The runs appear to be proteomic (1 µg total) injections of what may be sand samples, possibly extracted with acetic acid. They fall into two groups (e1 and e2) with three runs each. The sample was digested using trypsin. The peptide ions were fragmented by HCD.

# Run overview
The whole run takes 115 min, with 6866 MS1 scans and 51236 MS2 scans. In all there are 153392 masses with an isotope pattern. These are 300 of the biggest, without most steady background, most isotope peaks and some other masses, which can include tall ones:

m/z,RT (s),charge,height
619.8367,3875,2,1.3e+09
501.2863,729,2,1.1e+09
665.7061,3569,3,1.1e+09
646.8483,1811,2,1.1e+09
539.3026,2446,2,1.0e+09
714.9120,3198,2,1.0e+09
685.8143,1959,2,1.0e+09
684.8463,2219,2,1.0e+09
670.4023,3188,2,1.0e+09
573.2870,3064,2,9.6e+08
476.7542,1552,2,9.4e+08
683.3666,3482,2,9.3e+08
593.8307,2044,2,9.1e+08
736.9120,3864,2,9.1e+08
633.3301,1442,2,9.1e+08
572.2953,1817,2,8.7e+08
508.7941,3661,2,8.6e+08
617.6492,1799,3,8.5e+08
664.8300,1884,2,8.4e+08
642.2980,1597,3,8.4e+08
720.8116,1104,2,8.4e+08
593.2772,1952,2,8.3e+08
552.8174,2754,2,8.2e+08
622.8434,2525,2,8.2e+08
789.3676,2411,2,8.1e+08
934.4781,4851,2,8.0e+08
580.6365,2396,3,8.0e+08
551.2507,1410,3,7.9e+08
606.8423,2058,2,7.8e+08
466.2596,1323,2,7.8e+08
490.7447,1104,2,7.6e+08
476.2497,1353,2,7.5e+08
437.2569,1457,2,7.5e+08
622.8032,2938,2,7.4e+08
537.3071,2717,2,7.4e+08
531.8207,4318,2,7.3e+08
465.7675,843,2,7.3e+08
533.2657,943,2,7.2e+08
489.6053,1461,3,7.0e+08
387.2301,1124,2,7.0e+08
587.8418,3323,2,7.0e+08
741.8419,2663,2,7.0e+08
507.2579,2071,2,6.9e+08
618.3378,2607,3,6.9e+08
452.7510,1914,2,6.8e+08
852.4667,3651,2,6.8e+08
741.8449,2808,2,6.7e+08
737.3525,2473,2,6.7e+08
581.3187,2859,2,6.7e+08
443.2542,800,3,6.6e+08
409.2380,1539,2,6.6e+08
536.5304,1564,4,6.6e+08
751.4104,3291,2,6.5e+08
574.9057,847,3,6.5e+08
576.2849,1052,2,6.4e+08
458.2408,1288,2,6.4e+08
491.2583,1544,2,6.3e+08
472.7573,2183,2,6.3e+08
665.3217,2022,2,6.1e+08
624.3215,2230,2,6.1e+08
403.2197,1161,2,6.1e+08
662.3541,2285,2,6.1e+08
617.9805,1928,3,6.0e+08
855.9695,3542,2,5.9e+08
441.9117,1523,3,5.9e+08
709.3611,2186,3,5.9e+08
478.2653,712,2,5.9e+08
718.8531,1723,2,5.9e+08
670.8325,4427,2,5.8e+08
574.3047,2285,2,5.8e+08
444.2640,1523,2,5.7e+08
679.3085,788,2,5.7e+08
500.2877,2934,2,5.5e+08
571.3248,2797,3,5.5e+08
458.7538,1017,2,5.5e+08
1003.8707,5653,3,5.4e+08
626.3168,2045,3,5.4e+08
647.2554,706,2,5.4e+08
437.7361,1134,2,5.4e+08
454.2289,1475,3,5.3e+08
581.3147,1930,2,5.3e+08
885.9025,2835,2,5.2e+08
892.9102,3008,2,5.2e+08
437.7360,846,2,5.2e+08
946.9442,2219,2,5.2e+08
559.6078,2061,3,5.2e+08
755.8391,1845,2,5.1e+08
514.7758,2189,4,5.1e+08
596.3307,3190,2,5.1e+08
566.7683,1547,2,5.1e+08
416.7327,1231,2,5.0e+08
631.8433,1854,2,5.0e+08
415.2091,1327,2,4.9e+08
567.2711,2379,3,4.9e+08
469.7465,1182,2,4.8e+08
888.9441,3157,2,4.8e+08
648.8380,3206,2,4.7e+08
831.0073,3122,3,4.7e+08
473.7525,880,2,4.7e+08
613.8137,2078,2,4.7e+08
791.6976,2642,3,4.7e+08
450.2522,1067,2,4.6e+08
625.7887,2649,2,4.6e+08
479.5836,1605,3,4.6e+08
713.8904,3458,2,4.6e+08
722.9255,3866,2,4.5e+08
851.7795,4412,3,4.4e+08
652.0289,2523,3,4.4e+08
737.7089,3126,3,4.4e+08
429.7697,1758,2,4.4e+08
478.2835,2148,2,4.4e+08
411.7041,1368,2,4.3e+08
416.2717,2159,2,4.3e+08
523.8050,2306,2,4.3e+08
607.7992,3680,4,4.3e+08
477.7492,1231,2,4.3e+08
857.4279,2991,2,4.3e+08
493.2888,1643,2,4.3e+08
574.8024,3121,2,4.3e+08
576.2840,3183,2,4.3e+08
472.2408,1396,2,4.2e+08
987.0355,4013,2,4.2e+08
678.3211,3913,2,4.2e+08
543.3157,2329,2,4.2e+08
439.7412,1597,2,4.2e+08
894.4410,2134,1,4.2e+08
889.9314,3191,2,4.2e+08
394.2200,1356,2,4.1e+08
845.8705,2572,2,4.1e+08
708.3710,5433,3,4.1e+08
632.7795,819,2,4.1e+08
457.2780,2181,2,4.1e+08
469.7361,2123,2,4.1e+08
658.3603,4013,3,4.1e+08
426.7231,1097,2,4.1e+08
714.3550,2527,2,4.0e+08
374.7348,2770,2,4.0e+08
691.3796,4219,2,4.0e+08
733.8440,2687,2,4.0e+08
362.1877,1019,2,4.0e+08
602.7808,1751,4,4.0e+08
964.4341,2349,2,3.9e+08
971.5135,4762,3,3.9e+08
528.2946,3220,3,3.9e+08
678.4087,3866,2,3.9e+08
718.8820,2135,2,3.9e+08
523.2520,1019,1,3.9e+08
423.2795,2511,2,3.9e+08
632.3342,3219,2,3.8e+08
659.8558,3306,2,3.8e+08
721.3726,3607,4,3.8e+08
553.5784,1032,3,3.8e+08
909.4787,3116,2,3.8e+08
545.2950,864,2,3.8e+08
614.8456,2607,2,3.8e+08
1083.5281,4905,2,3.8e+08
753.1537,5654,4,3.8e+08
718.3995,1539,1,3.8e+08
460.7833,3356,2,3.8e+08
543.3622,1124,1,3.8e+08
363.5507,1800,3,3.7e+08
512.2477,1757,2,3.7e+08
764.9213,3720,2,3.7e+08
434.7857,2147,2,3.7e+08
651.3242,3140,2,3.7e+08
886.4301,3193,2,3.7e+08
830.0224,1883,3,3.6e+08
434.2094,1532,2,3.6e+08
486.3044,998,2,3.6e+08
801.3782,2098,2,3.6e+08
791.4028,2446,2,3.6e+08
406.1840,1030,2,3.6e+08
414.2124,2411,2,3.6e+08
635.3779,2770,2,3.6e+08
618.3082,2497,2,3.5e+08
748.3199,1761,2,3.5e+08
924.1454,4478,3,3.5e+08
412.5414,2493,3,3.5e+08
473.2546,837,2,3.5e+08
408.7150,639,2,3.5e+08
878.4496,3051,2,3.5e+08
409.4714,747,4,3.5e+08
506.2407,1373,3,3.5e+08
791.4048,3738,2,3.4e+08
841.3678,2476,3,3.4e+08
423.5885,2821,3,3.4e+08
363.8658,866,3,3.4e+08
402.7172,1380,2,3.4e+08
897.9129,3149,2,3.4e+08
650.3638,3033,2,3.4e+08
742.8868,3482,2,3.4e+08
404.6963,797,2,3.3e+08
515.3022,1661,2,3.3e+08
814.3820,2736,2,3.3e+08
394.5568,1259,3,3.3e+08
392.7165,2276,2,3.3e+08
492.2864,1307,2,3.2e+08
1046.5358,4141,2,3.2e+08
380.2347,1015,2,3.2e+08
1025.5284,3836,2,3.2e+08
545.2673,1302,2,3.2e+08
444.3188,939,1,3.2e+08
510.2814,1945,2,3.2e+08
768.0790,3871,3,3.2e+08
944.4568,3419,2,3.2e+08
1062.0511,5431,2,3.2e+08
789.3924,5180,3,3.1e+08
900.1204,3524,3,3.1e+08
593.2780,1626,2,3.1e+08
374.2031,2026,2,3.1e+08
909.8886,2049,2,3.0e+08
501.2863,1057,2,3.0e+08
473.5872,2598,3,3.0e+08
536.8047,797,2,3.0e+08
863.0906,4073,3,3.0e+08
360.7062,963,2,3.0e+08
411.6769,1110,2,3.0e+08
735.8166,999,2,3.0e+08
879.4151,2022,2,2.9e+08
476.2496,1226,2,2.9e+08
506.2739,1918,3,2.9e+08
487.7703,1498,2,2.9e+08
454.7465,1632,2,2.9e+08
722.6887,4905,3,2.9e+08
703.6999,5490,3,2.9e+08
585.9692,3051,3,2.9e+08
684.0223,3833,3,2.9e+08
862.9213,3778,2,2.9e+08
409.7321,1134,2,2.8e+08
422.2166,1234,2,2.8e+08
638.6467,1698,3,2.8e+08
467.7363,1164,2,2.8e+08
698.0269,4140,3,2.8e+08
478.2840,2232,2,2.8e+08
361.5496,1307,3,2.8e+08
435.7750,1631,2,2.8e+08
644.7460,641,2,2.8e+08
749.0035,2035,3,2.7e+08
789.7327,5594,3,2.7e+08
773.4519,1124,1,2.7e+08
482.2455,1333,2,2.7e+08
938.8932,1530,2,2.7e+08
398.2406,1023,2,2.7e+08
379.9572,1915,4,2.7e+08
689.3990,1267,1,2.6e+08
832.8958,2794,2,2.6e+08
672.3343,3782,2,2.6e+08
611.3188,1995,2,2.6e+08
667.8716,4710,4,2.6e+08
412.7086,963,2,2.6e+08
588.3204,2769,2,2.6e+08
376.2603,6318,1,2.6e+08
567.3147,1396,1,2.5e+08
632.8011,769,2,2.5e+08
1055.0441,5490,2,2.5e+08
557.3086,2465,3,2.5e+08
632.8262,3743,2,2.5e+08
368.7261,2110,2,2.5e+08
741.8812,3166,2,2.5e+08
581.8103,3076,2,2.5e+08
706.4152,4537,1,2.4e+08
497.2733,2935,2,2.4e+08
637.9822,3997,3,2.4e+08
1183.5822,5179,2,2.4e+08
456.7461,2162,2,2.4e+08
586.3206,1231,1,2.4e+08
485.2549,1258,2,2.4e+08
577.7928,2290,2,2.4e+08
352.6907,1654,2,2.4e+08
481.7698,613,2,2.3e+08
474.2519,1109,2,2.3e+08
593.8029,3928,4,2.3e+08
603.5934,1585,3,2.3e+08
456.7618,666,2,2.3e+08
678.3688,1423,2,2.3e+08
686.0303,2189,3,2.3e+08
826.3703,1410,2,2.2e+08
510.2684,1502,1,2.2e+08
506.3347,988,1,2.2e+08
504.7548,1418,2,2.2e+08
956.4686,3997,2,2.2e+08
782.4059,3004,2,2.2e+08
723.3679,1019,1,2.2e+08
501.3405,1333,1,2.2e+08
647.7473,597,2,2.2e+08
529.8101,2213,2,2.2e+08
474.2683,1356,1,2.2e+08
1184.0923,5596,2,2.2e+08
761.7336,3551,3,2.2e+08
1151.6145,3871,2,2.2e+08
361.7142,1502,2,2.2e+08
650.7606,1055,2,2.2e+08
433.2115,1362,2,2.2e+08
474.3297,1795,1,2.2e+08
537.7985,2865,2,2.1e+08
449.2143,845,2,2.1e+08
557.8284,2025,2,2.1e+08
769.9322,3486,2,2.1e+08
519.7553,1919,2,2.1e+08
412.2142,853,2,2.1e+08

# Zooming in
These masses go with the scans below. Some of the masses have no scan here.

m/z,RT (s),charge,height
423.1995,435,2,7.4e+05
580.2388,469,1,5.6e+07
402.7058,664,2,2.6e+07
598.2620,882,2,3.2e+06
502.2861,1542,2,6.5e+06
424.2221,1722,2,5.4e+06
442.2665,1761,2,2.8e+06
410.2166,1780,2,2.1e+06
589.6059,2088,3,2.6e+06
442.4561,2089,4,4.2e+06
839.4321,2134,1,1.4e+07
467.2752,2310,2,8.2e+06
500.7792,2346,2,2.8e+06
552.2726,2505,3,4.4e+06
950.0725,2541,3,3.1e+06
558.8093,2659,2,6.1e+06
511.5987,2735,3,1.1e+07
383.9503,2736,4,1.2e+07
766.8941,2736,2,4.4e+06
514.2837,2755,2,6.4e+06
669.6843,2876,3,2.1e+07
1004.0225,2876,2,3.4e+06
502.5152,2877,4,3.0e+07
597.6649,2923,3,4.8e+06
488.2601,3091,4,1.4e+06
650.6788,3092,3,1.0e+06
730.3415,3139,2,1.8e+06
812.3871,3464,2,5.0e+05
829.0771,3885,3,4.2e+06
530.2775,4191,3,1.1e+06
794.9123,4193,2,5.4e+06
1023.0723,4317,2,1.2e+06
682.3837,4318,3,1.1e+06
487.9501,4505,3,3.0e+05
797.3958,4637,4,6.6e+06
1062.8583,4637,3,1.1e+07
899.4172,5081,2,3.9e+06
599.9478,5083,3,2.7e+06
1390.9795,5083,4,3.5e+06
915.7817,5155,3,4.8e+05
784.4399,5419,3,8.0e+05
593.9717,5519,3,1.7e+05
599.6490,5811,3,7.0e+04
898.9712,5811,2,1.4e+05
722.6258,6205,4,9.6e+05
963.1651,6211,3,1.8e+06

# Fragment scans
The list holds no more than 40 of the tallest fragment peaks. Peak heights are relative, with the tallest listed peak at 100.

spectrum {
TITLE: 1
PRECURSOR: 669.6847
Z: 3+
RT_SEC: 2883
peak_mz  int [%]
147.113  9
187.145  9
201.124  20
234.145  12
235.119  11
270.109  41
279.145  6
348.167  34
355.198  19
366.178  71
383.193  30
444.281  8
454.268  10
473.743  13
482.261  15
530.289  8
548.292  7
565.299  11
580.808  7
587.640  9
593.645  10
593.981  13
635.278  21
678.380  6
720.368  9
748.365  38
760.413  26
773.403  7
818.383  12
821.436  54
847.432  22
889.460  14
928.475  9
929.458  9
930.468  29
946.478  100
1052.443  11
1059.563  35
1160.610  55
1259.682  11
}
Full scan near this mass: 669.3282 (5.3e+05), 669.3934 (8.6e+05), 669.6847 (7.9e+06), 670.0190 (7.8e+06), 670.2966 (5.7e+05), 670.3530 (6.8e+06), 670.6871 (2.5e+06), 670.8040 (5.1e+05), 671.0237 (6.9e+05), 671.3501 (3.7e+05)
Ion assignments:
ion	m/z
y1	147.113
y2	234.145
y4	444.281
y6	760.413
y7	889.460
y8	946.478
y8++	473.743
y9	1059.563
y9++	530.289
y10	1160.610
y10++	580.808
y11	1259.682
y15++	821.436
y16+++	593.645
b3	366.178
b6	635.278
b7	748.365
b8	847.432
y8-H2O	928.475
y8-NH3	929.458
b3-H2O	348.167
b9-H2O	930.468
a2	201.124
a7	720.368
int. HP	235.119
int. PGD	270.109
int. PGDL	383.193
int. PGDLV	482.261
y16+++ 13C	593.981
Interpretation: DIHPGDLVTIGEC[Carbamidomethyl]RPLSK (high)

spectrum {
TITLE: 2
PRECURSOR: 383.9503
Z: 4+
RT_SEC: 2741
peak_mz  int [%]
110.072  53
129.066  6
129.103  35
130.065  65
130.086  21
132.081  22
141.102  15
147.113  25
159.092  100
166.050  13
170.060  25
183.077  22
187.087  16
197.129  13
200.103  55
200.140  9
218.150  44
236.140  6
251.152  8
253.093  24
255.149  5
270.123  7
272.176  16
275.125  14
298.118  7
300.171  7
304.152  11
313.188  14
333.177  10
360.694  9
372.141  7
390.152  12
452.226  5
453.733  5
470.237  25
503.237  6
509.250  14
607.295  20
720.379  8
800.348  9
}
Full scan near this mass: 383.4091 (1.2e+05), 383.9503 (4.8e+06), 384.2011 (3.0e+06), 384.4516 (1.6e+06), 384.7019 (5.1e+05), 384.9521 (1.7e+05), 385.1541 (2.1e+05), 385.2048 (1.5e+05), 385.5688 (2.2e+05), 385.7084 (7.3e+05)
Ion assignments:
ion	m/z
y1	147.113
y2	218.150
y3	333.177
y4	470.237
y5	607.295
y5++	304.152
y6	720.379
y6++	360.694
y7++	453.733
b2	200.103
b3	313.188
y1-H2O	129.103
y1-NH3	130.086
y2-H2O	200.140
y4-H2O	452.226
y8-NH3++	509.250
b2-NH3	183.077
int. LH	251.152
int. HD	253.093
int. LW-CO	272.176
int. HH	275.125
int. LW	300.171
int. HHD	390.152
int. LHHD	503.237
imm(H)	110.072
imm(W)	159.092
Interpretation: AQLWQWLHHDAK (high)

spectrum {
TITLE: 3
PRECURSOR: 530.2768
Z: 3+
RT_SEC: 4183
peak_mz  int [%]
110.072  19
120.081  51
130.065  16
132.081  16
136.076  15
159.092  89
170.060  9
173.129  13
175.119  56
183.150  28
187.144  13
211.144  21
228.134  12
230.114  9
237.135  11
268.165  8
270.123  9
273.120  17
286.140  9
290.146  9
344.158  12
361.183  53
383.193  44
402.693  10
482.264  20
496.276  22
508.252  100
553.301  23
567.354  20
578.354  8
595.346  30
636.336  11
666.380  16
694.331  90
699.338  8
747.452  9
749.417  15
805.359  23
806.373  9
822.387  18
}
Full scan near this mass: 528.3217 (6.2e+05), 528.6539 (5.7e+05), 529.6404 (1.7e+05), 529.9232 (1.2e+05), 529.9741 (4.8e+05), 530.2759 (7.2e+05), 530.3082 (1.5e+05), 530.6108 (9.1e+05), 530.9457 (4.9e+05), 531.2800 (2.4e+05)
Ion assignments:
ion	m/z
y1	175.119
y2	290.146
y3	361.183
y4	508.252
y5	694.331
y6	822.387
b2	211.144
b5	496.276
b6	595.346
b7	666.380
y2-NH3	273.120
y3-NH3	344.158
y6-NH3	805.359
y6-H2O++	402.693
b8-H2O	749.417
a2	183.150
a6	567.354
int. TQ	230.114
int. PIG	268.165
int. IGD	286.140
int. PIGD	383.193
int. PIGDV	482.264
int. PIGDVA	553.301
imm(F)	120.081
imm(W)	159.092
Interpretation: LPIGDVATQWFADR (high)

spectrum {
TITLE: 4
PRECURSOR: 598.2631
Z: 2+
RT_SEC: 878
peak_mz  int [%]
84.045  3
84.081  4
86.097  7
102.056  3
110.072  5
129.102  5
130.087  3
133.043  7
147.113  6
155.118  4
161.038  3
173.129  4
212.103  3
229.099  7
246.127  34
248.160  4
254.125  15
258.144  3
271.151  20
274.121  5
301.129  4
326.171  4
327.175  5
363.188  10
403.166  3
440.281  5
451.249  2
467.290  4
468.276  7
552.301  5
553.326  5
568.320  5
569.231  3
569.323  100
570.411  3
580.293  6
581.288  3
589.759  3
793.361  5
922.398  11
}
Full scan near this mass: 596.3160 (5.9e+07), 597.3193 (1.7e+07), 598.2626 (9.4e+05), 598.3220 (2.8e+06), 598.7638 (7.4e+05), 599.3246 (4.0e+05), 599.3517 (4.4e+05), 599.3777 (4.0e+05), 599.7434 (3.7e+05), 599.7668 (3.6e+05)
Ion assignments:
ion	m/z
y1	147.113
y3	363.188
y7	793.361
y8	922.398
b2	274.121
b3	403.166
y1-H2O	129.102
y1-NH3	130.087
y2-H2O	258.144
a1	133.043
a2	246.127
precursor-NH3++	589.759
imm(E-H2O)	84.045
imm(K-NH3)	84.081
imm(L/I)	86.097
imm(E)	102.056
Interpretation: C[Carbamidomethyl]LESDEVSEK (fairly high)

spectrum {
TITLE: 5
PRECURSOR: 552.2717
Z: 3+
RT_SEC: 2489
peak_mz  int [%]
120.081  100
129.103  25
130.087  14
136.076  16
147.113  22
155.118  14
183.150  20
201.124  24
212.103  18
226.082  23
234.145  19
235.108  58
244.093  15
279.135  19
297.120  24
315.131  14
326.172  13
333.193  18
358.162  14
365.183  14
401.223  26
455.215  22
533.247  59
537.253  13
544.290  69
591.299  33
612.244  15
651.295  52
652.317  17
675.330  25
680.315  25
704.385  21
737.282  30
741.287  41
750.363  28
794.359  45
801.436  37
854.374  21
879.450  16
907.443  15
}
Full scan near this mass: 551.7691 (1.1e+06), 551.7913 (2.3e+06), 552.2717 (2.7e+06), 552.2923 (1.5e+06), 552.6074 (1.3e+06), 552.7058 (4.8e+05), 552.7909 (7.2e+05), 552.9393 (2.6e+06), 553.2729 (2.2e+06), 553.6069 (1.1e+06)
Ion assignments:
ion	m/z
y1	147.113
y2	234.145
y5	591.299
y6	704.385
y7	801.436
y7++	401.223
b5	612.244
b6	741.287
b7	854.374
y1-H2O	129.103
y1-NH3	130.087
int. PID	326.172
int. DEL	358.162
int. DELP	455.215
Interpretation: VMEHDELPIDEISK (high)

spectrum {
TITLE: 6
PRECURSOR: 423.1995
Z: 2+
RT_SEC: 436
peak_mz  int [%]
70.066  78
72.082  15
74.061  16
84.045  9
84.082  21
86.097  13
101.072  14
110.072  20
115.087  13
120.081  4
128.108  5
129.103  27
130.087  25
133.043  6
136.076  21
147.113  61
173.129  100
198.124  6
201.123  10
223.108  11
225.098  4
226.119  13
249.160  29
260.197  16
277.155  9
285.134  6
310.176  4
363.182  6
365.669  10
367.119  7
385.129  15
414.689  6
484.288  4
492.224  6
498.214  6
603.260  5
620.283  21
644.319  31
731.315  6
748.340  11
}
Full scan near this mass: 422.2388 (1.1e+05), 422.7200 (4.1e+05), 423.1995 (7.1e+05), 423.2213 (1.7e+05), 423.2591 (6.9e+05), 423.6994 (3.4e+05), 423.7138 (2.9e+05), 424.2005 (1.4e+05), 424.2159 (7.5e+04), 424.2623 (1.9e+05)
Ion assignments:
ion	m/z
y3	363.182
y4	492.224
y5	620.283
y6	748.340
b2	226.119
y5-NH3	603.260
y6-NH3	731.315
y6-H2O++	365.669
a2	198.124
precursor-NH3++	414.689
imm(P)	70.066
imm(E-H2O)	84.045
imm(Q)	101.072
Interpretation: PQQEMGR (fairly high)

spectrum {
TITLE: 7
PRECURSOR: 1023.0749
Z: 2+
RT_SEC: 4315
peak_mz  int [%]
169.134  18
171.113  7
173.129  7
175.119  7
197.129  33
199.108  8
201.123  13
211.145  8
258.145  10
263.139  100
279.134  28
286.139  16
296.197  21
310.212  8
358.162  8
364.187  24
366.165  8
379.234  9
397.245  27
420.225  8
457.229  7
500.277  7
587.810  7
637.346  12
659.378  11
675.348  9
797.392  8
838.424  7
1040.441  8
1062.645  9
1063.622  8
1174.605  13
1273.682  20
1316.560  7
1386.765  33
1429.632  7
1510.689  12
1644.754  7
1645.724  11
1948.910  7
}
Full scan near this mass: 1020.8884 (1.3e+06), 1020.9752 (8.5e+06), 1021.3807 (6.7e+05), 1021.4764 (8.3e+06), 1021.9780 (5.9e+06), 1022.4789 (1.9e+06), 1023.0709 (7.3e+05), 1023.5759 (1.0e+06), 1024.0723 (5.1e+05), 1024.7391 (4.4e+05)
Ion assignments:
ion	m/z
y2	263.139
y3	364.187
y6	659.378
b6	675.348
b11	1174.605
b11++	587.810
b12	1273.682
b12++	637.346
b13	1386.765
int. PVV	296.197
int. VLP	310.212
int. PVVT	397.245
Interpretation: VFEGNKPTTSIVLPVVTPF (fairly high)

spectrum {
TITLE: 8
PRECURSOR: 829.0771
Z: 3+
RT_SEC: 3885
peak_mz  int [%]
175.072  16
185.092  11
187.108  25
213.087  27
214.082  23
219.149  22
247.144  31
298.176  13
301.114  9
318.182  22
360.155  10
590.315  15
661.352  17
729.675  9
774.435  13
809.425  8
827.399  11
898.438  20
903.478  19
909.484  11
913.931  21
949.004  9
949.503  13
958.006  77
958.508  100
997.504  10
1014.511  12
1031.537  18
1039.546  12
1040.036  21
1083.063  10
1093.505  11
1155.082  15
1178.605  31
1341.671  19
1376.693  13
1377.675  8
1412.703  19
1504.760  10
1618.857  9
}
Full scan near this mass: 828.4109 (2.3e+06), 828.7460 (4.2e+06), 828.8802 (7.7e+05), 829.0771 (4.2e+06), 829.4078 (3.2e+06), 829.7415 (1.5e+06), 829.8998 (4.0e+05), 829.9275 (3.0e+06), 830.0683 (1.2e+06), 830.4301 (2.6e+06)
Ion assignments:
ion	m/z
y7	827.399
y8	898.438
y9	997.504
y16++	913.931
y19++	1093.505
b2	187.108
Interpretation: SVLPDFPETEEMLVAHNDNLSK (fairly high)

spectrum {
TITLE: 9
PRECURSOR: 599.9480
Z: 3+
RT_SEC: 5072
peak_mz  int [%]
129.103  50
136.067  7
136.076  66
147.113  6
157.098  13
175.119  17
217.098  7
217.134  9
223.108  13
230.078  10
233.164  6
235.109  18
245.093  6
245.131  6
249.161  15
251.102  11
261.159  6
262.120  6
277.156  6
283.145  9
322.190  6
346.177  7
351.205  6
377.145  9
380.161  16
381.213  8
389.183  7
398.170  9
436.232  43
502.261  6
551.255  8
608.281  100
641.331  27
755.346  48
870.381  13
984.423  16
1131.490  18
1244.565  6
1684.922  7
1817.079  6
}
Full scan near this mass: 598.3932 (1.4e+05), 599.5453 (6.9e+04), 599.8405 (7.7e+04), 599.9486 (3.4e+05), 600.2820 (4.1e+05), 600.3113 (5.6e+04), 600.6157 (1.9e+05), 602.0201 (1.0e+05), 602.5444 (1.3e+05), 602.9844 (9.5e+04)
Ion assignments:
ion	m/z
y1	175.119
y2	322.190
y3	436.232
y4	551.255
y5	608.281
y6	755.346
y7	870.381
y8	984.423
y9	1131.490
y10	1244.565
b2	157.098
a2	129.103
int. FS-H2O	217.098
int. SY-CO	223.108
int. ND	230.078
int. IF-CO	233.164
int. FS	235.109
int. YI-CO	249.161
int. SY	251.102
int. IF	261.159
int. FN	262.120
int. YI	277.156
int. FND	377.145
int. FSY-H2O	380.161
int. FSY	398.170
imm(Y)	136.076
Interpretation: GVFSYIFNDFGDNFR (high)

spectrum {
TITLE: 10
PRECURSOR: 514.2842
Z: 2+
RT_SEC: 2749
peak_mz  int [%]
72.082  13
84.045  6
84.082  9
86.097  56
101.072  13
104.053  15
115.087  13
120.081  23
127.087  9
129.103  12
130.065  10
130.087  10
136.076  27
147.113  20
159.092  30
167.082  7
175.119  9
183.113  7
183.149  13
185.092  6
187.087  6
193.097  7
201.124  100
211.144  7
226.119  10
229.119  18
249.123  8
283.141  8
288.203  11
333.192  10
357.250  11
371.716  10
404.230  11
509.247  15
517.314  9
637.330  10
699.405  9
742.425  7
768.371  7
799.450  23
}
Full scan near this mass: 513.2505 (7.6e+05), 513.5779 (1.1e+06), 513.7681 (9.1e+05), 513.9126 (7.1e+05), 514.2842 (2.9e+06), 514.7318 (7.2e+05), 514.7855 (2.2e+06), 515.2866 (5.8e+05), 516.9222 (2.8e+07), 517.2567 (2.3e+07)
Ion assignments:
ion	m/z
y1	147.113
y2	333.192
y3	404.230
y4	517.314
y6	742.425
y6++	371.716
y7	799.450
b2	229.119
y1-H2O	129.103
y1-NH3	130.087
a2	201.124
int. PQ	226.119
int. GPQ	283.141
imm(Q-NH3)	84.045
imm(K-NH3)	84.082
imm(L/I)	86.097
imm(Q)	101.072
imm(W)	159.092
Interpretation: DLGPQIAWK (fairly high); AAWLNDPLK (very low)
The evidence is split between these peptides.

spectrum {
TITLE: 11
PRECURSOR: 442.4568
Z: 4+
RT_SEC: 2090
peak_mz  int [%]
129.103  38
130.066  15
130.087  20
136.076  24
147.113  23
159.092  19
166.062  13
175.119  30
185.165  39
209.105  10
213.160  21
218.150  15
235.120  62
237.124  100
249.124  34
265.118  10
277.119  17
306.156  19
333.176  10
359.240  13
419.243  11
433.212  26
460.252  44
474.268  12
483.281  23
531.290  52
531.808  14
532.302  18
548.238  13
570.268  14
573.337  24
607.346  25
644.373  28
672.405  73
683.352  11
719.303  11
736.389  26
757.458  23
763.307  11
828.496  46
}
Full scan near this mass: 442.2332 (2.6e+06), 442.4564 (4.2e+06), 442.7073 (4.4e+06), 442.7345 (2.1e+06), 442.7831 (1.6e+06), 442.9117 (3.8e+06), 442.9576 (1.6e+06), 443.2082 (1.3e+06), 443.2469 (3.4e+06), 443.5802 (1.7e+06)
Ion assignments:
ion	m/z
y1	147.113
y3	333.176
y7++	433.212
y9++	548.238
y12++	763.307
y1-H2O	129.103
y1-NH3	130.087
b4-NH3++	235.120
imm(W)	159.092
Interpretation: IKDEWDDFRNDADK (fairly high)
Likely also present: TYPHAIIAGIDR [z=3] - y1 175.119, b2 265.118, y4 460.252, y5 531.290, b5 570.268, y6 644.373, b6 683.352, y7 757.458, y8 828.496

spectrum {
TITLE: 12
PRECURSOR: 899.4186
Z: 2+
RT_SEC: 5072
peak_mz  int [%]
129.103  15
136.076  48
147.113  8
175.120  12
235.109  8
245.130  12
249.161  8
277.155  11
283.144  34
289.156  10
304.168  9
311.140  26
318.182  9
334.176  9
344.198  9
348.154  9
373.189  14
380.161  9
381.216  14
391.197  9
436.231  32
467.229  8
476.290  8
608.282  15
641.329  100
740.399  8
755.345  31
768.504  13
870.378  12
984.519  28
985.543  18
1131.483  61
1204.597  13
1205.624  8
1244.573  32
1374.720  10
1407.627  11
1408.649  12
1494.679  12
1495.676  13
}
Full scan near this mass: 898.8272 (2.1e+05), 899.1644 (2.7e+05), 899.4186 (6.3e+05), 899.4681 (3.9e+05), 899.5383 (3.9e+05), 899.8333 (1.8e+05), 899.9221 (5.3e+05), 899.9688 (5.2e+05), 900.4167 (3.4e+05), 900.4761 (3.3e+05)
Same neutral mass as scan 9, at another charge and at about the same time. Recurring here: that scan's y1, y3, y5, y6, y7, y9 and y10.
Ion assignments:
ion	m/z
y1	175.120
y3	436.231
y5	608.282
y6	755.345
y7	870.378
y9	1131.483
y10	1244.573
y11	1407.627
y12	1494.679
b3	304.168
b4	391.197
b4-H2O	373.189
a2	129.103
int. FS	235.109
int. YI-CO	249.161
int. YI	277.155
int. VFS	334.176
imm(Y)	136.076
y12 13C	1495.676
Interpretation: GVFSYIFNDFGDNFR (high)

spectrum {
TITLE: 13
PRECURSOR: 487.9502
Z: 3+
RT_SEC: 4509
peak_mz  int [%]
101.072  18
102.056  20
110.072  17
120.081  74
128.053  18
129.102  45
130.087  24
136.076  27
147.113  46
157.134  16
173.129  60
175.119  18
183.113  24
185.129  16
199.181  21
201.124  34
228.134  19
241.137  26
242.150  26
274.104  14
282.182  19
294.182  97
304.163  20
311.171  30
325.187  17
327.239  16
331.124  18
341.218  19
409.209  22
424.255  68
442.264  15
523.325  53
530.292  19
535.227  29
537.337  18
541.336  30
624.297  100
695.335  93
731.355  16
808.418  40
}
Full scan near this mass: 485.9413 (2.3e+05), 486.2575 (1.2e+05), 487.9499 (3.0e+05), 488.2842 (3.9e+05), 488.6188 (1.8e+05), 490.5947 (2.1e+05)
Ion assignments:
ion	m/z
y1	147.113
y2	294.182
y3	409.209
y6	624.297
y7	695.335
y8	808.418
b2	201.124
b6	541.336
y1-H2O	129.102
y1-NH3	130.087
b2-H2O	183.113
b3-H2O	282.182
b6-H2O	523.325
a2	173.129
int. LA-CO	157.134
int. LA	185.129
int. VAG	228.134
int. AGL	242.150
int. SAD	274.104
int. GSAD	331.124
int. VAGL	341.218
imm(F)	120.081
Interpretation: VTVAGLILAGSADFK (high)

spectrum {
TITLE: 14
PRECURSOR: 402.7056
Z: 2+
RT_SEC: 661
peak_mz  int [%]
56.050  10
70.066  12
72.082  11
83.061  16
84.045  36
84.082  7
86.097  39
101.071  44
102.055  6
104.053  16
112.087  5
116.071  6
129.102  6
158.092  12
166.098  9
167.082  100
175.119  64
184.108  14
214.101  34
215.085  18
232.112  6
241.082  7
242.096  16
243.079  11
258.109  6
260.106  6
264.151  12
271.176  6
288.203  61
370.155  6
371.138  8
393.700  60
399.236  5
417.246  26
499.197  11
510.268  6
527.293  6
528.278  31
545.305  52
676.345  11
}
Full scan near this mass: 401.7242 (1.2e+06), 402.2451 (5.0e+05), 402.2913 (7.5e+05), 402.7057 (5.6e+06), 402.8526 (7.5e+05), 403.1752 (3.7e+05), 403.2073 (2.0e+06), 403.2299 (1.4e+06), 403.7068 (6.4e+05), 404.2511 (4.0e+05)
Ion assignments:
ion	m/z
y1	175.119
y2	288.203
y3	417.246
y5	545.305
b2	260.106
y1-NH3	158.092
y2-NH3	271.176
y3-H2O	399.236
y5-H2O	527.293
y5-NH3	528.278
y5-H2O++	264.151
b2-H2O	242.096
b4-H2O	370.155
b5-H2O	499.197
a2	232.112
precursor-H2O++	393.700
int. AGE	258.109
imm(V)	72.082
imm(E-H2O)	84.045
imm(L/I)	86.097
imm(E)	102.055
imm(R-NH3)	112.087
Interpretation: VC[Carbamidomethyl]AGELR (medium)

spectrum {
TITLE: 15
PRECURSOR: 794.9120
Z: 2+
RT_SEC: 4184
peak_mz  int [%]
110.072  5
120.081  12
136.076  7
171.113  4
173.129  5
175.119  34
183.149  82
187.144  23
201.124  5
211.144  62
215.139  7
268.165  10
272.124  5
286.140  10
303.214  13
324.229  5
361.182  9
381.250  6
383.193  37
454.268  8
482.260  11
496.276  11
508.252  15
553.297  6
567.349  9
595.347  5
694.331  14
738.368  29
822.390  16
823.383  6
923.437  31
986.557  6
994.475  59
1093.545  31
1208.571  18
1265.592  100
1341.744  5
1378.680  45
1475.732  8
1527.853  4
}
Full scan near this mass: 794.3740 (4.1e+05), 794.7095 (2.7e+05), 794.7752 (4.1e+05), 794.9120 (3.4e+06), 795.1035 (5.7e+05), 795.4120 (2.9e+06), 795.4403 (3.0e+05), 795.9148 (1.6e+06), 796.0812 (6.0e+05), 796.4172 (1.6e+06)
The same neutral mass as scan 3, at another charge and at about the same time. The peaks in common include scan 3's b2, b5, b6, y1, y3, y4, y5 and y6.
Ion assignments:
ion	m/z
y1	175.119
y3	361.182
y4	508.252
y5	694.331
y6	822.390
y7	923.437
y8	994.475
y9	1093.545
y10	1208.571
y11	1265.592
y12	1378.680
y13	1475.732
y13++	738.368
b2	211.144
b3	324.229
b4	381.250
b5	496.276
b6	595.347
a2	183.149
a6	567.349
int. IG	171.113
int. PIG	268.165
int. GDV	272.124
int. IGD	286.140
int. PIGD	383.193
int. PIGDV	482.260
int. PIGDVA	553.297
imm(F)	120.081
Interpretation: LPIGDVATQWFADR (high)

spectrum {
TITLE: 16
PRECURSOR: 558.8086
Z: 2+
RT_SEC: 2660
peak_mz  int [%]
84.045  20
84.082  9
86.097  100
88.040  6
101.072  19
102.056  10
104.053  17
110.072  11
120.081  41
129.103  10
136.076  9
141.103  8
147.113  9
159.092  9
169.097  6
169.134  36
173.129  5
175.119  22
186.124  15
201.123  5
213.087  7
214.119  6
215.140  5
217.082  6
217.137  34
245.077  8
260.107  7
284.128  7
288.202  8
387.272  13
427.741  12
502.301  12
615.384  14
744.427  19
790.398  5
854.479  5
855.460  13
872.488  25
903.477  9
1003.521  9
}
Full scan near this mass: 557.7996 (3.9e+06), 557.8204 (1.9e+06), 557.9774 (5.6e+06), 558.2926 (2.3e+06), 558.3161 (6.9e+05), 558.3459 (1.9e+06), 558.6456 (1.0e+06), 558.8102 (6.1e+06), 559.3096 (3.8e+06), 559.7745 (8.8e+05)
Ion assignments:
ion	m/z
y1	175.119
y2	288.202
y3	387.272
y4	502.301
y5	615.384
y6	744.427
y7	872.488
y8	1003.521
y7-H2O	854.479
y7-NH3	855.460
y7-H2O++	427.741
a2	217.137
int. MQ	260.107
imm(E-H2O)	84.045
imm(L/I)	86.097
imm(D)	88.040
imm(Q)	101.072
imm(E)	102.056
imm(M)	104.053
Interpretation: IMQEIDVLR (high)

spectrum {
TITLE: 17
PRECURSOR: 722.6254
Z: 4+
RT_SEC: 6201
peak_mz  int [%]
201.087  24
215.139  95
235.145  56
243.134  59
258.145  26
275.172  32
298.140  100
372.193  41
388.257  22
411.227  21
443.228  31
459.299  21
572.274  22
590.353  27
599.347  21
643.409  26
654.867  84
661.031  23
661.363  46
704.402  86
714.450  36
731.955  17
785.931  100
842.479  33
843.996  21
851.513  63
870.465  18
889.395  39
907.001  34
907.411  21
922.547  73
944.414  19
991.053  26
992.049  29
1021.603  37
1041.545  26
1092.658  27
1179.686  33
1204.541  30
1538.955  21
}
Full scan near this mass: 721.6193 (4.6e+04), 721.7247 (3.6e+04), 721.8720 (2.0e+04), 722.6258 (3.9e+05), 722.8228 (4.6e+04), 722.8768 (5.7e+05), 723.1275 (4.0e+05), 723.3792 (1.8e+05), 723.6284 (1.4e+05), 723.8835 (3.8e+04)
Ion assignments:
ion	m/z
y2	275.172
y3	388.257
y4	459.299
y6	643.409
y7	714.450
y8	851.513
y9	922.547
y10	1021.603
y11	1092.658
y12	1179.686
y12++	590.353
y13++	654.867
y14++	704.402
y15++	785.931
y16++	842.479
y17++	907.001
y19++	991.053
y19+++	661.031
b2	243.134
b8	907.411
b11	1204.541
y2-NH3	258.145
b3-H2O	372.193
b4-H2O	443.228
b5-H2O	572.274
b8-H2O	889.395
a2	215.139
int. AE	201.087
int. PAE	298.140
int. PAEI	411.227
y19+++ 13C	661.363
Interpretation: ELFAESETPAEIYVESAVAHALAALQK (high)

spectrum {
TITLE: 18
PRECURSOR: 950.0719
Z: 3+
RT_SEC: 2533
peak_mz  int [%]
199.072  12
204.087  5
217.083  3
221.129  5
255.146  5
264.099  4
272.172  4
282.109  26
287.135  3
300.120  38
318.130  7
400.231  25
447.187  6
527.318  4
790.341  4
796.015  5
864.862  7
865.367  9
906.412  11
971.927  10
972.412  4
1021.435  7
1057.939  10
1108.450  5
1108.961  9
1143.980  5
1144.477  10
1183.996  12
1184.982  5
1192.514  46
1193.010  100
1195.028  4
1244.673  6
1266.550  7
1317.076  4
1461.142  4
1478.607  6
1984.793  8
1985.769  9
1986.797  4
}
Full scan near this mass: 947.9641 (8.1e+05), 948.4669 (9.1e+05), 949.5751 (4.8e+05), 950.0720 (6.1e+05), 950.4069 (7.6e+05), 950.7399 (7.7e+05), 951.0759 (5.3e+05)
Ion assignments:
ion	m/z
y2	272.172
y3	400.231
y7	906.412
y8	1021.435
y14++	864.862
y18++	1057.939
y19++	1108.450
y20++	1143.980
y21++	1192.514
b2	217.083
b3	318.130
y2-NH3	255.146
y21-NH3++	1183.996
b2-H2O	199.072
b3-H2O	300.120
b4-H2O	447.187
y14++ 13C	865.367
y19++ 13C	1108.961
y20++ 13C	1144.477
y21++ 13C	1193.010
Interpretation: DTTFPATGDVDRYESGDDNNYDQPR (high)

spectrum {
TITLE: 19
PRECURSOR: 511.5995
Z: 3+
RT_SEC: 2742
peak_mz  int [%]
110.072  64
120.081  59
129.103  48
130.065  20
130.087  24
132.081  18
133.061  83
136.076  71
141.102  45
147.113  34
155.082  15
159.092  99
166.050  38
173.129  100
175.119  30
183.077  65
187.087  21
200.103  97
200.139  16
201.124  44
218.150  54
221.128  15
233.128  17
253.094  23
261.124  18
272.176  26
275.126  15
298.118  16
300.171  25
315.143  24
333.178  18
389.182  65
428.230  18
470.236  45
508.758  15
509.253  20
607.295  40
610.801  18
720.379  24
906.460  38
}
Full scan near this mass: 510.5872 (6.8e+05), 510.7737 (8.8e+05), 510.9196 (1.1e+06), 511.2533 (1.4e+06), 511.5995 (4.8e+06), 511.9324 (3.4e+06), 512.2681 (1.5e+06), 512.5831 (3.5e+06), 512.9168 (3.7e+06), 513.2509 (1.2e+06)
The same neutral mass as scan 2, in a different charge state and at about the same time. Recurring here: that scan's b2, y1, y2, y3, y4, y5 and y6.
Ion assignments:
ion	m/z
y1	147.113
y2	218.150
y3	333.178
y4	470.236
y5	607.295
y6	720.379
y7	906.460
y9++	610.801
b2	200.103
y1-H2O	129.103
y1-NH3	130.087
y2-H2O	200.139
y2-NH3	201.124
y8-H2O++	508.758
y8-NH3++	509.253
b2-NH3	183.077
int. HD	253.094
int. LW-CO	272.176
int. HH	275.126
int. LW	300.171
int. WQ	315.143
int. QLW	428.230
imm(H)	110.072
imm(W)	159.092
Interpretation: AQLWQWLHHDAK (high)

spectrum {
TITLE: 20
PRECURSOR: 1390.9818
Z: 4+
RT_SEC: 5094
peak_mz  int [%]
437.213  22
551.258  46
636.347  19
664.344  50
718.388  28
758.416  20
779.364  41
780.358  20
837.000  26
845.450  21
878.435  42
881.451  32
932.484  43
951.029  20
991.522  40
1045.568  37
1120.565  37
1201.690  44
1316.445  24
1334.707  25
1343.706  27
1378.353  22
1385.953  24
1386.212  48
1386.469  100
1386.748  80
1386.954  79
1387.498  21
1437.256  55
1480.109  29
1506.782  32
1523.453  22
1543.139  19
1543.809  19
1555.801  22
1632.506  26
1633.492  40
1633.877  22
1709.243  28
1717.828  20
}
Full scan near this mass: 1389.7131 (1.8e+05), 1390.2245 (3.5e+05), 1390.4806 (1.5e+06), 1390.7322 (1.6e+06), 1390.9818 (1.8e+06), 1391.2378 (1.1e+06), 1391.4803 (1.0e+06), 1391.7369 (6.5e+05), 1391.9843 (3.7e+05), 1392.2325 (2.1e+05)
Ion assignments: nothing assigned
Interpretation: unassigned

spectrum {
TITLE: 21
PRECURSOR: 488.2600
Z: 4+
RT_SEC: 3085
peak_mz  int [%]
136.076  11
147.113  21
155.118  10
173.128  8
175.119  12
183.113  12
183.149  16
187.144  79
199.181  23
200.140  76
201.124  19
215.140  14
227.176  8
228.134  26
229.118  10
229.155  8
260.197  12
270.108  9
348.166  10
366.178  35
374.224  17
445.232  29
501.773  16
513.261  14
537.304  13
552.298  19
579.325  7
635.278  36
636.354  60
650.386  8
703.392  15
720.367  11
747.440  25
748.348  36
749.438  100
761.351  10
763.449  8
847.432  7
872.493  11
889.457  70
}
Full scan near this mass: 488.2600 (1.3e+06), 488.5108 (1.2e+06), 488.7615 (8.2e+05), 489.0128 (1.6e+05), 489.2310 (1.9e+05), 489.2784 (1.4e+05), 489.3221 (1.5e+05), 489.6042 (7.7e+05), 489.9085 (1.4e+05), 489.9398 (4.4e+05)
Relative to scan 1, this peptide measures about 57.02 Da lighter. Shared peaks include that scan's b3, b6, b8 and y1. Shifted by that mass, divided by the ion's charge: scan 1's y6 to 703.392, y8 to 889.457, y8++ to 445.232, y9++ to 501.773, y10++ to 552.298.
Ion assignments:
ion	m/z
y1	147.113
y6	703.392
y8	889.457
y8++	445.232
y9++	501.773
y10++	552.298
b2	229.118
b3	366.178
b6	635.278
b8	847.432
b3-H2O	348.166
a2	201.124
int. PGD	270.108
Interpretation: DIHPGDLVTIGECRPLSK (high)

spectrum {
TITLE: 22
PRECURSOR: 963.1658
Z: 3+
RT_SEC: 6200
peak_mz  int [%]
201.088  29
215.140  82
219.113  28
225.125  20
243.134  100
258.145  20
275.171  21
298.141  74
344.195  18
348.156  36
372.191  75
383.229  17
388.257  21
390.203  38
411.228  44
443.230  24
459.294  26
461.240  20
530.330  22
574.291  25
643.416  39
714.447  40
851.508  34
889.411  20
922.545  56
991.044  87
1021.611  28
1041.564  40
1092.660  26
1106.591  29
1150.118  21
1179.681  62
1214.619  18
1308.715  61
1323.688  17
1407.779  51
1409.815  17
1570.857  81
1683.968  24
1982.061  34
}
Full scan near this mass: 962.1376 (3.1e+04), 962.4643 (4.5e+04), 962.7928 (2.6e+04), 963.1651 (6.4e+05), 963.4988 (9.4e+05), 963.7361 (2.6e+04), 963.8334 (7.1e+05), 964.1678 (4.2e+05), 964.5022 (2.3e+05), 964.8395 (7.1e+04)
The same neutral mass as scan 17, at another charge and at about the same time. Recurring here: that scan's y6, y7, y8, y9, y10, y11, y12 and y19++.
Ion assignments:
ion	m/z
y2	275.171
y3	388.257
y4	459.294
y5	530.330
y6	643.416
y7	714.447
y8	851.508
y9	922.545
y10	1021.611
y11	1092.660
y12	1179.681
y13	1308.715
y14	1407.779
y15	1570.857
y16	1683.968
y19++	991.044
y20++	1041.564
b2	243.134
b3	390.203
b4	461.240
y2-NH3	258.145
b2-H2O	225.125
b3-H2O	372.191
b4-H2O	443.230
b8-H2O	889.411
a2	215.140
int. AE	201.088
int. FA	219.113
int. PAE	298.141
int. FAE	348.156
int. PAEIY	574.291
Interpretation: ELFAESETPAEIYVESAVAHALAALQK (high)

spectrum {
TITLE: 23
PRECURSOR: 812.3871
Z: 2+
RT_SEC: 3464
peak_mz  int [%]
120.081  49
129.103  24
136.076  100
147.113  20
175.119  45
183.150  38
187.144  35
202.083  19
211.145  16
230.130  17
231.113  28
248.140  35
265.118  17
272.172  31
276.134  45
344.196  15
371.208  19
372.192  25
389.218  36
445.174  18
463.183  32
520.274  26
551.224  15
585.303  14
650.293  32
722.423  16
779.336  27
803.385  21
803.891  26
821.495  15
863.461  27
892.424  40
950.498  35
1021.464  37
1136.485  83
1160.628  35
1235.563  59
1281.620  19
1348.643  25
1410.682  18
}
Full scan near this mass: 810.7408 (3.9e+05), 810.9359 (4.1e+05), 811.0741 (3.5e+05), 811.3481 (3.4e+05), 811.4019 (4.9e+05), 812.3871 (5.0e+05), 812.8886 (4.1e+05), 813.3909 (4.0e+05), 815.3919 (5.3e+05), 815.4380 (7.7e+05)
Ion assignments:
ion	m/z
y1	175.119
y4	551.224
y5	650.293
y6	779.336
y7	892.424
y8	1021.464
y9	1136.485
y10	1235.563
y11	1348.643
b2	276.134
b3	389.218
b3-H2O	371.208
b3-NH3	372.192
b5-H2O	585.303
a2	248.140
precursor-H2O++	803.385
imm(F)	120.081
precursor-H2O++ 13C	803.891
Interpretation: QFLVDELEVC[Carbamidomethyl]SER (high)

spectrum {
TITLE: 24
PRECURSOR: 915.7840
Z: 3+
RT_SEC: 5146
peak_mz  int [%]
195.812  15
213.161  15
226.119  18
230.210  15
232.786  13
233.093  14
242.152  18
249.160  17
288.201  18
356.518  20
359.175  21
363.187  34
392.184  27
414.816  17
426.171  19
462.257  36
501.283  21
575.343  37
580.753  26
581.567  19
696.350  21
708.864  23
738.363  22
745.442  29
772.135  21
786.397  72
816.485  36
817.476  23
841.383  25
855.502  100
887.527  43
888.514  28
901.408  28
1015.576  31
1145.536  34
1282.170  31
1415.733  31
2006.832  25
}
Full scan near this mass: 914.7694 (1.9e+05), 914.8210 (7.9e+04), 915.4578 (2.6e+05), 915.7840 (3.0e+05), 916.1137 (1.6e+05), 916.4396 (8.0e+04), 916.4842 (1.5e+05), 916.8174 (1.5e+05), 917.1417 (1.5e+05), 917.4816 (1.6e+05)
Ion assignments:
ion	m/z
y3	363.187
y4	462.257
y5	575.343
y7	745.442
y8	816.485
y9	887.527
y11	1015.576
y15	1415.733
b3	392.184
a2	249.160
int. AAV	242.152
Interpretation: IYDFMGLLEC[Carbamidomethyl]SPTSDGAAAAVLVSEK with an M+1 precursor (fairly high)

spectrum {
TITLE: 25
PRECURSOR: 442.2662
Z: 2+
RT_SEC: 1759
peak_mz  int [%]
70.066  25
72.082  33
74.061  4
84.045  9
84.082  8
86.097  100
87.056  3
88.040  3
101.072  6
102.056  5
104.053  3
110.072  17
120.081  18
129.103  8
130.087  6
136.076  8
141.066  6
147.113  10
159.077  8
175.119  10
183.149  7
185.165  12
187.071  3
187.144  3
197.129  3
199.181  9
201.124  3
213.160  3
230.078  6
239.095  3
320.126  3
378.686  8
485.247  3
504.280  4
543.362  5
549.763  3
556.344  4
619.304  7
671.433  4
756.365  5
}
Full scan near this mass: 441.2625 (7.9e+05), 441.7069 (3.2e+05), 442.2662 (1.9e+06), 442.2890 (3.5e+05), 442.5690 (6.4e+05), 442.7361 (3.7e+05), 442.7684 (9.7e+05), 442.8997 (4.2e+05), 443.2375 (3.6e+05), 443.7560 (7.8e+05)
Ion assignments:
ion	m/z
y1	147.113
y1-H2O	129.103
y1-NH3	130.087
y2-NH3	201.124
imm(P)	70.066
imm(V)	72.082
imm(E-H2O)	84.045
imm(K-NH3)	84.082
imm(E)	102.056
Interpretation: VAAPVEVAK (very low); VLDPLQAK (very low)
The evidence is split between these peptides.

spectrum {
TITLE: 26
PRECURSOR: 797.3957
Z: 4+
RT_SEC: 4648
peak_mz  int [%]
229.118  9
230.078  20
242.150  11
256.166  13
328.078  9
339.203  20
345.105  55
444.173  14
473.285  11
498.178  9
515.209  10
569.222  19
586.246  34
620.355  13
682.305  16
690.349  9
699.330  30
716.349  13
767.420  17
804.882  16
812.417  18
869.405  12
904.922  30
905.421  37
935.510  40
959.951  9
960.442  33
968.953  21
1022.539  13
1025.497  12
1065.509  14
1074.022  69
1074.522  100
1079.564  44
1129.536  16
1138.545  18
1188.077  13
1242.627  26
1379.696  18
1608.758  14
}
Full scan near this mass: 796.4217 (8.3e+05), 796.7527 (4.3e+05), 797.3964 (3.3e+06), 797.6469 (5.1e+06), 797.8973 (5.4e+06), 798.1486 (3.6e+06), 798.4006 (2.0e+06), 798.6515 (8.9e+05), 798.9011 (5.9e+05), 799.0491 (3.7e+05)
Ion assignments:
ion	m/z
y4	473.285
y5	620.355
y6	767.420
y8	935.510
y9	1022.539
y10	1079.564
y11	1242.627
y12	1379.696
y12++	690.349
y15	1608.758
y15++	804.882
y16++	869.405
y17++	904.922
y18++	968.953
y19++	1025.497
y20++	1074.022
y20+++	716.349
y21++	1138.545
y22++	1188.077
b2	230.078
b3	345.105
b4	444.173
b5	515.209
b6	586.246
b7	699.330
b8	812.417
y18-H2O++	959.951
y18-NH3++	960.442
y20-NH3++	1065.509
y21-H2O++	1129.536
b3-NH3	328.078
b6-NH3	569.222
b7-NH3	682.305
int. VE	229.118
int. IQ	242.150
int. AAI	256.166
int. PIQ	339.203
y17++ 13C	905.421
y20++ 13C	1074.522
Interpretation: DNDVAAIIVEPIQAEGGDHYGSPAFFQGLR (high)

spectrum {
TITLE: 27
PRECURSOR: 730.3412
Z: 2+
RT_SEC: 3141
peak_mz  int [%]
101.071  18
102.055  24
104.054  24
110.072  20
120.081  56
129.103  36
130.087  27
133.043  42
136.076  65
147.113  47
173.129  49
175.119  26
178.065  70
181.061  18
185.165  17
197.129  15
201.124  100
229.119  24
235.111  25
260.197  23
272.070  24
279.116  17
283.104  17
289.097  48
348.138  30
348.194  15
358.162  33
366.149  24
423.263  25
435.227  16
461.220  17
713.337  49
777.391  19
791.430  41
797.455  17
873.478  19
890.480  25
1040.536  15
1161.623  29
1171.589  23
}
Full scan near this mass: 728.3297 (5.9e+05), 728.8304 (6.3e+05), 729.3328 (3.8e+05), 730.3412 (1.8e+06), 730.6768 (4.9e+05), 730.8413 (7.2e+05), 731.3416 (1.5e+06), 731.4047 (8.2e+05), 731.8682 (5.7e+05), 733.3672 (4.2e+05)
Ion assignments:
ion	m/z
y1	147.113
y2	260.197
y3	423.263
y6	797.455
y8	1040.536
y9	1171.589
b2	289.097
y1-H2O	129.103
y1-NH3	130.087
b2-NH3	272.070
a1	133.043
imm(Q)	101.071
imm(E)	102.055
imm(M)	104.054
imm(F)	120.081
imm(Y)	136.076
Interpretation: C[Carbamidomethyl]QMNEFNIYLK (high)

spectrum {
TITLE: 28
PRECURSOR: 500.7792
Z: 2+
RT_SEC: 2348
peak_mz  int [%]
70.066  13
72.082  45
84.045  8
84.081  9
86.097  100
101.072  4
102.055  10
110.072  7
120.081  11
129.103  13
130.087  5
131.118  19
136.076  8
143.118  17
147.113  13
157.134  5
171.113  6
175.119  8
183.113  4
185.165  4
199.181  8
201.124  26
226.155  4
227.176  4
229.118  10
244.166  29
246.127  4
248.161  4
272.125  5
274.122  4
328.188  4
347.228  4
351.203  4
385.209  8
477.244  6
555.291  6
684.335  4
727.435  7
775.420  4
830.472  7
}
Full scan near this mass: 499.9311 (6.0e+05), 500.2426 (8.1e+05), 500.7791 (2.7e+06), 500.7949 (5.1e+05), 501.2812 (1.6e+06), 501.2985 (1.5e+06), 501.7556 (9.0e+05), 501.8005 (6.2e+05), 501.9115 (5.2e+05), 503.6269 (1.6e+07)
Ion assignments:
ion	m/z
y1	147.113
y2	244.166
y7	727.435
b2	274.122
y1-H2O	129.103
y1-NH3	130.087
y2-H2O	226.155
a2	246.127
int. DL-CO	201.124
int. DL	229.118
int. GVD	272.125
int. VDL	328.188
int. GVDL	385.209
imm(P)	70.066
imm(V)	72.082
imm(K-NH3)	84.081
imm(L/I)	86.097
Interpretation: LC[Carbamidomethyl]GVDLVPK (fairly high)

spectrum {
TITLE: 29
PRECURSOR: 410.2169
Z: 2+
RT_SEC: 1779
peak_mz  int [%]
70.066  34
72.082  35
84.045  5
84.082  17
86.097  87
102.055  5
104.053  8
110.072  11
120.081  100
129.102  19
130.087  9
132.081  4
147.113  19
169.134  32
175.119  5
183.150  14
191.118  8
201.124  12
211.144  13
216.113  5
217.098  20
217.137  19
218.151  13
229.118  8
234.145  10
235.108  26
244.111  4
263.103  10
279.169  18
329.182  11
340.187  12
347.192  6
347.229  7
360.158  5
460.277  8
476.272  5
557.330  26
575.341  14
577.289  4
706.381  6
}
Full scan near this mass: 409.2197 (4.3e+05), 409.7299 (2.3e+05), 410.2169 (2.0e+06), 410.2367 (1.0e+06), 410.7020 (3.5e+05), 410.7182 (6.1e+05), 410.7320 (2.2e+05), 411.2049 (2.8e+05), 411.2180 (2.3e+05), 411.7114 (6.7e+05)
Ion assignments:
ion	m/z
y1	147.113
y2	218.151
y3	347.192
y4	460.277
y5	557.330
y5++	279.169
b2	263.103
b3	360.158
y1-H2O	129.102
y1-NH3	130.087
y2-NH3	201.124
y3-H2O	329.182
a2	235.108
int. PL-CO	183.150
int. PL	211.144
int. PLE	340.187
imm(P)	70.066
imm(E-H2O)	84.045
imm(K-NH3)	84.082
imm(L/I)	86.097
imm(E)	102.055
imm(F)	120.081
Interpretation: FDPLEAK (high)

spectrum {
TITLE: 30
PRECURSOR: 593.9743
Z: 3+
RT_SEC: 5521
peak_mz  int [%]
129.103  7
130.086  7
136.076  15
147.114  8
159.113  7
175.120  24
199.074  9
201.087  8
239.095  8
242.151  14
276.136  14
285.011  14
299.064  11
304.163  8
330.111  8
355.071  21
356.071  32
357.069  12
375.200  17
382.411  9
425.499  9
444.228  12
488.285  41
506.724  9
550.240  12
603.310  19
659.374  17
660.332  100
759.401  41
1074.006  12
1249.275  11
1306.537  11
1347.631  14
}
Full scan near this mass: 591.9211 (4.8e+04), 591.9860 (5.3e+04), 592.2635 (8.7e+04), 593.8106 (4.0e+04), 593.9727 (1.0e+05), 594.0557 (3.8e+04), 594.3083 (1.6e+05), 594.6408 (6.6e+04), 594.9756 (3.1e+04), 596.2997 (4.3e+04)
Ion assignments:
ion	m/z
y1	175.120
y2	304.163
y4	488.285
y5	603.310
y6	660.332
y7	759.401
b3	276.136
b4	375.200
b5-H2O	444.228
int. AE	201.087
Interpretation: AGFVSVMSELVGDIAER (high)

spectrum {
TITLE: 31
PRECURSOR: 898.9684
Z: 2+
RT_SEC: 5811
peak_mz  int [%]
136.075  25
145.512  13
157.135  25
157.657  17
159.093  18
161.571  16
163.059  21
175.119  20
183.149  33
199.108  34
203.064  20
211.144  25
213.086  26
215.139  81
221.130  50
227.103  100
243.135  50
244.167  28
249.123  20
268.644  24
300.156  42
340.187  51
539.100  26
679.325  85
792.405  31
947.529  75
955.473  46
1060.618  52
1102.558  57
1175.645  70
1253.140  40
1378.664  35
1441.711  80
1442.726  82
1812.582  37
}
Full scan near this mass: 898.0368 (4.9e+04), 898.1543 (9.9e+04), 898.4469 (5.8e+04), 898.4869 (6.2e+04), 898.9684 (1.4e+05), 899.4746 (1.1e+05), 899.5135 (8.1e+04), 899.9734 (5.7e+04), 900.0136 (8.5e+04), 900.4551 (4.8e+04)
Ion assignments:
ion	m/z
y1	175.119
y5	679.325
y6	792.405
y7	955.473
y11	1441.711
b2	243.135
a2	215.139
int. IPE	340.187
imm(Y)	136.075
y11 13C	1442.726
Interpretation: ELIPELFYLPEMFR (high)

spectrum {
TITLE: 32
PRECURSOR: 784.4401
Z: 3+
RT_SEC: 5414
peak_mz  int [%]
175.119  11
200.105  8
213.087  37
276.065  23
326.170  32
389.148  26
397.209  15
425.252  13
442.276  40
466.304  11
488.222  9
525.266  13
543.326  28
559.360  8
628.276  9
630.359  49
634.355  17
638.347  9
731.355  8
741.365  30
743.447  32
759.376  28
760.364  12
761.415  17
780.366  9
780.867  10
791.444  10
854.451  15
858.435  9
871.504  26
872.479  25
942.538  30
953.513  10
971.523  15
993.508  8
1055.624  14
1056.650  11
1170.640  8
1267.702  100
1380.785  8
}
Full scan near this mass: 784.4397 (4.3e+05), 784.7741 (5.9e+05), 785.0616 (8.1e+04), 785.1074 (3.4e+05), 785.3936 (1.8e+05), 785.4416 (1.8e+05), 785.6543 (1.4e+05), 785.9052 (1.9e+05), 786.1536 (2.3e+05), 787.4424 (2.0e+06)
Ion assignments:
ion	m/z
y1	175.119
y4	442.276
y5	543.326
y6	630.359
y7	743.447
y8	871.504
y9	942.538
y10	1055.624
y11	1170.640
y12	1267.702
y12++	634.355
y13	1380.785
b2	276.065
b3	389.148
b4	488.222
b7	759.376
b9	971.523
y4-NH3	425.252
b6-H2O	628.276
b7-H2O	741.365
b8-H2O	854.451
b9-H2O	953.513
int. AQ	200.105
int. PD	213.087
int. IPD	326.170
int. PDIA	397.209
int. PDIAQ	525.266
int. PDIAQL	638.347
Interpretation: C[Carbamidomethyl]DIVGTLIVIPDIAQLSTPGLR (high)

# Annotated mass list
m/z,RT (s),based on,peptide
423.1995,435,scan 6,PQQEMGR
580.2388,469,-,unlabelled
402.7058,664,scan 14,VC[Carbamidomethyl]AGELR (uncertain)
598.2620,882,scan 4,C[Carbamidomethyl]LESDEVSEK
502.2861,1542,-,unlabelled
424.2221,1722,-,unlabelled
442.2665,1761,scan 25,VAAPVEVAK (only a guess)
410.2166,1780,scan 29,FDPLEAK
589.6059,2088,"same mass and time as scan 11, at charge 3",IKDEWDDFRNDADK
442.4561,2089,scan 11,IKDEWDDFRNDADK
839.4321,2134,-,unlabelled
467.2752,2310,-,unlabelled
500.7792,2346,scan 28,LC[Carbamidomethyl]GVDLVPK
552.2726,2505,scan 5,VMEHDELPIDEISK
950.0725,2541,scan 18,DTTFPATGDVDRYESGDDNNYDQPR
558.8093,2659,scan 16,IMQEIDVLR
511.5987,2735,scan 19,AQLWQWLHHDAK
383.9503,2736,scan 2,AQLWQWLHHDAK
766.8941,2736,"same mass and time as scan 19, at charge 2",AQLWQWLHHDAK
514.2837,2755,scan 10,DLGPQIAWK
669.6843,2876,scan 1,DIHPGDLVTIGEC[Carbamidomethyl]RPLSK
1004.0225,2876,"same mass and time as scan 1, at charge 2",DIHPGDLVTIGEC[Carbamidomethyl]RPLSK
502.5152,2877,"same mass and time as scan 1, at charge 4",DIHPGDLVTIGEC[Carbamidomethyl]RPLSK
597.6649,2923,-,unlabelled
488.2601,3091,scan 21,DIHPGDLVTIGECRPLSK
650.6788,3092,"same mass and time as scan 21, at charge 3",DIHPGDLVTIGECRPLSK
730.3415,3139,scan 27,C[Carbamidomethyl]QMNEFNIYLK
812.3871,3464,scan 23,QFLVDELEVC[Carbamidomethyl]SER
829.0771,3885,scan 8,SVLPDFPETEEMLVAHNDNLSK
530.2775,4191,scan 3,LPIGDVATQWFADR
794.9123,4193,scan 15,LPIGDVATQWFADR
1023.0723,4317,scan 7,VFEGNKPTTSIVLPVVTPF
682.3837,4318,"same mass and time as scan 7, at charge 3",VFEGNKPTTSIVLPVVTPF
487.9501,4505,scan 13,VTVAGLILAGSADFK
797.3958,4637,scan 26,DNDVAAIIVEPIQAEGGDHYGSPAFFQGLR
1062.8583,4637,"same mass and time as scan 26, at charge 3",DNDVAAIIVEPIQAEGGDHYGSPAFFQGLR
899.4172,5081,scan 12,GVFSYIFNDFGDNFR
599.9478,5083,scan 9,GVFSYIFNDFGDNFR
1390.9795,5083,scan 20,unlabelled
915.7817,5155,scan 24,IYDFMGLLEC[Carbamidomethyl]SPTSDGAAAAVLVSEK with an M+1 precursor
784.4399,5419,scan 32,C[Carbamidomethyl]DIVGTLIVIPDIAQLSTPGLR
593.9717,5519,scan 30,AGFVSVMSELVGDIAER
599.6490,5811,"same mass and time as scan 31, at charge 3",ELIPELFYLPEMFR
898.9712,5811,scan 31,ELIPELFYLPEMFR
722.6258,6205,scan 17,ELFAESETPAEIYVESAVAHALAALQK
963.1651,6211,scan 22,ELFAESETPAEIYVESAVAHALAALQK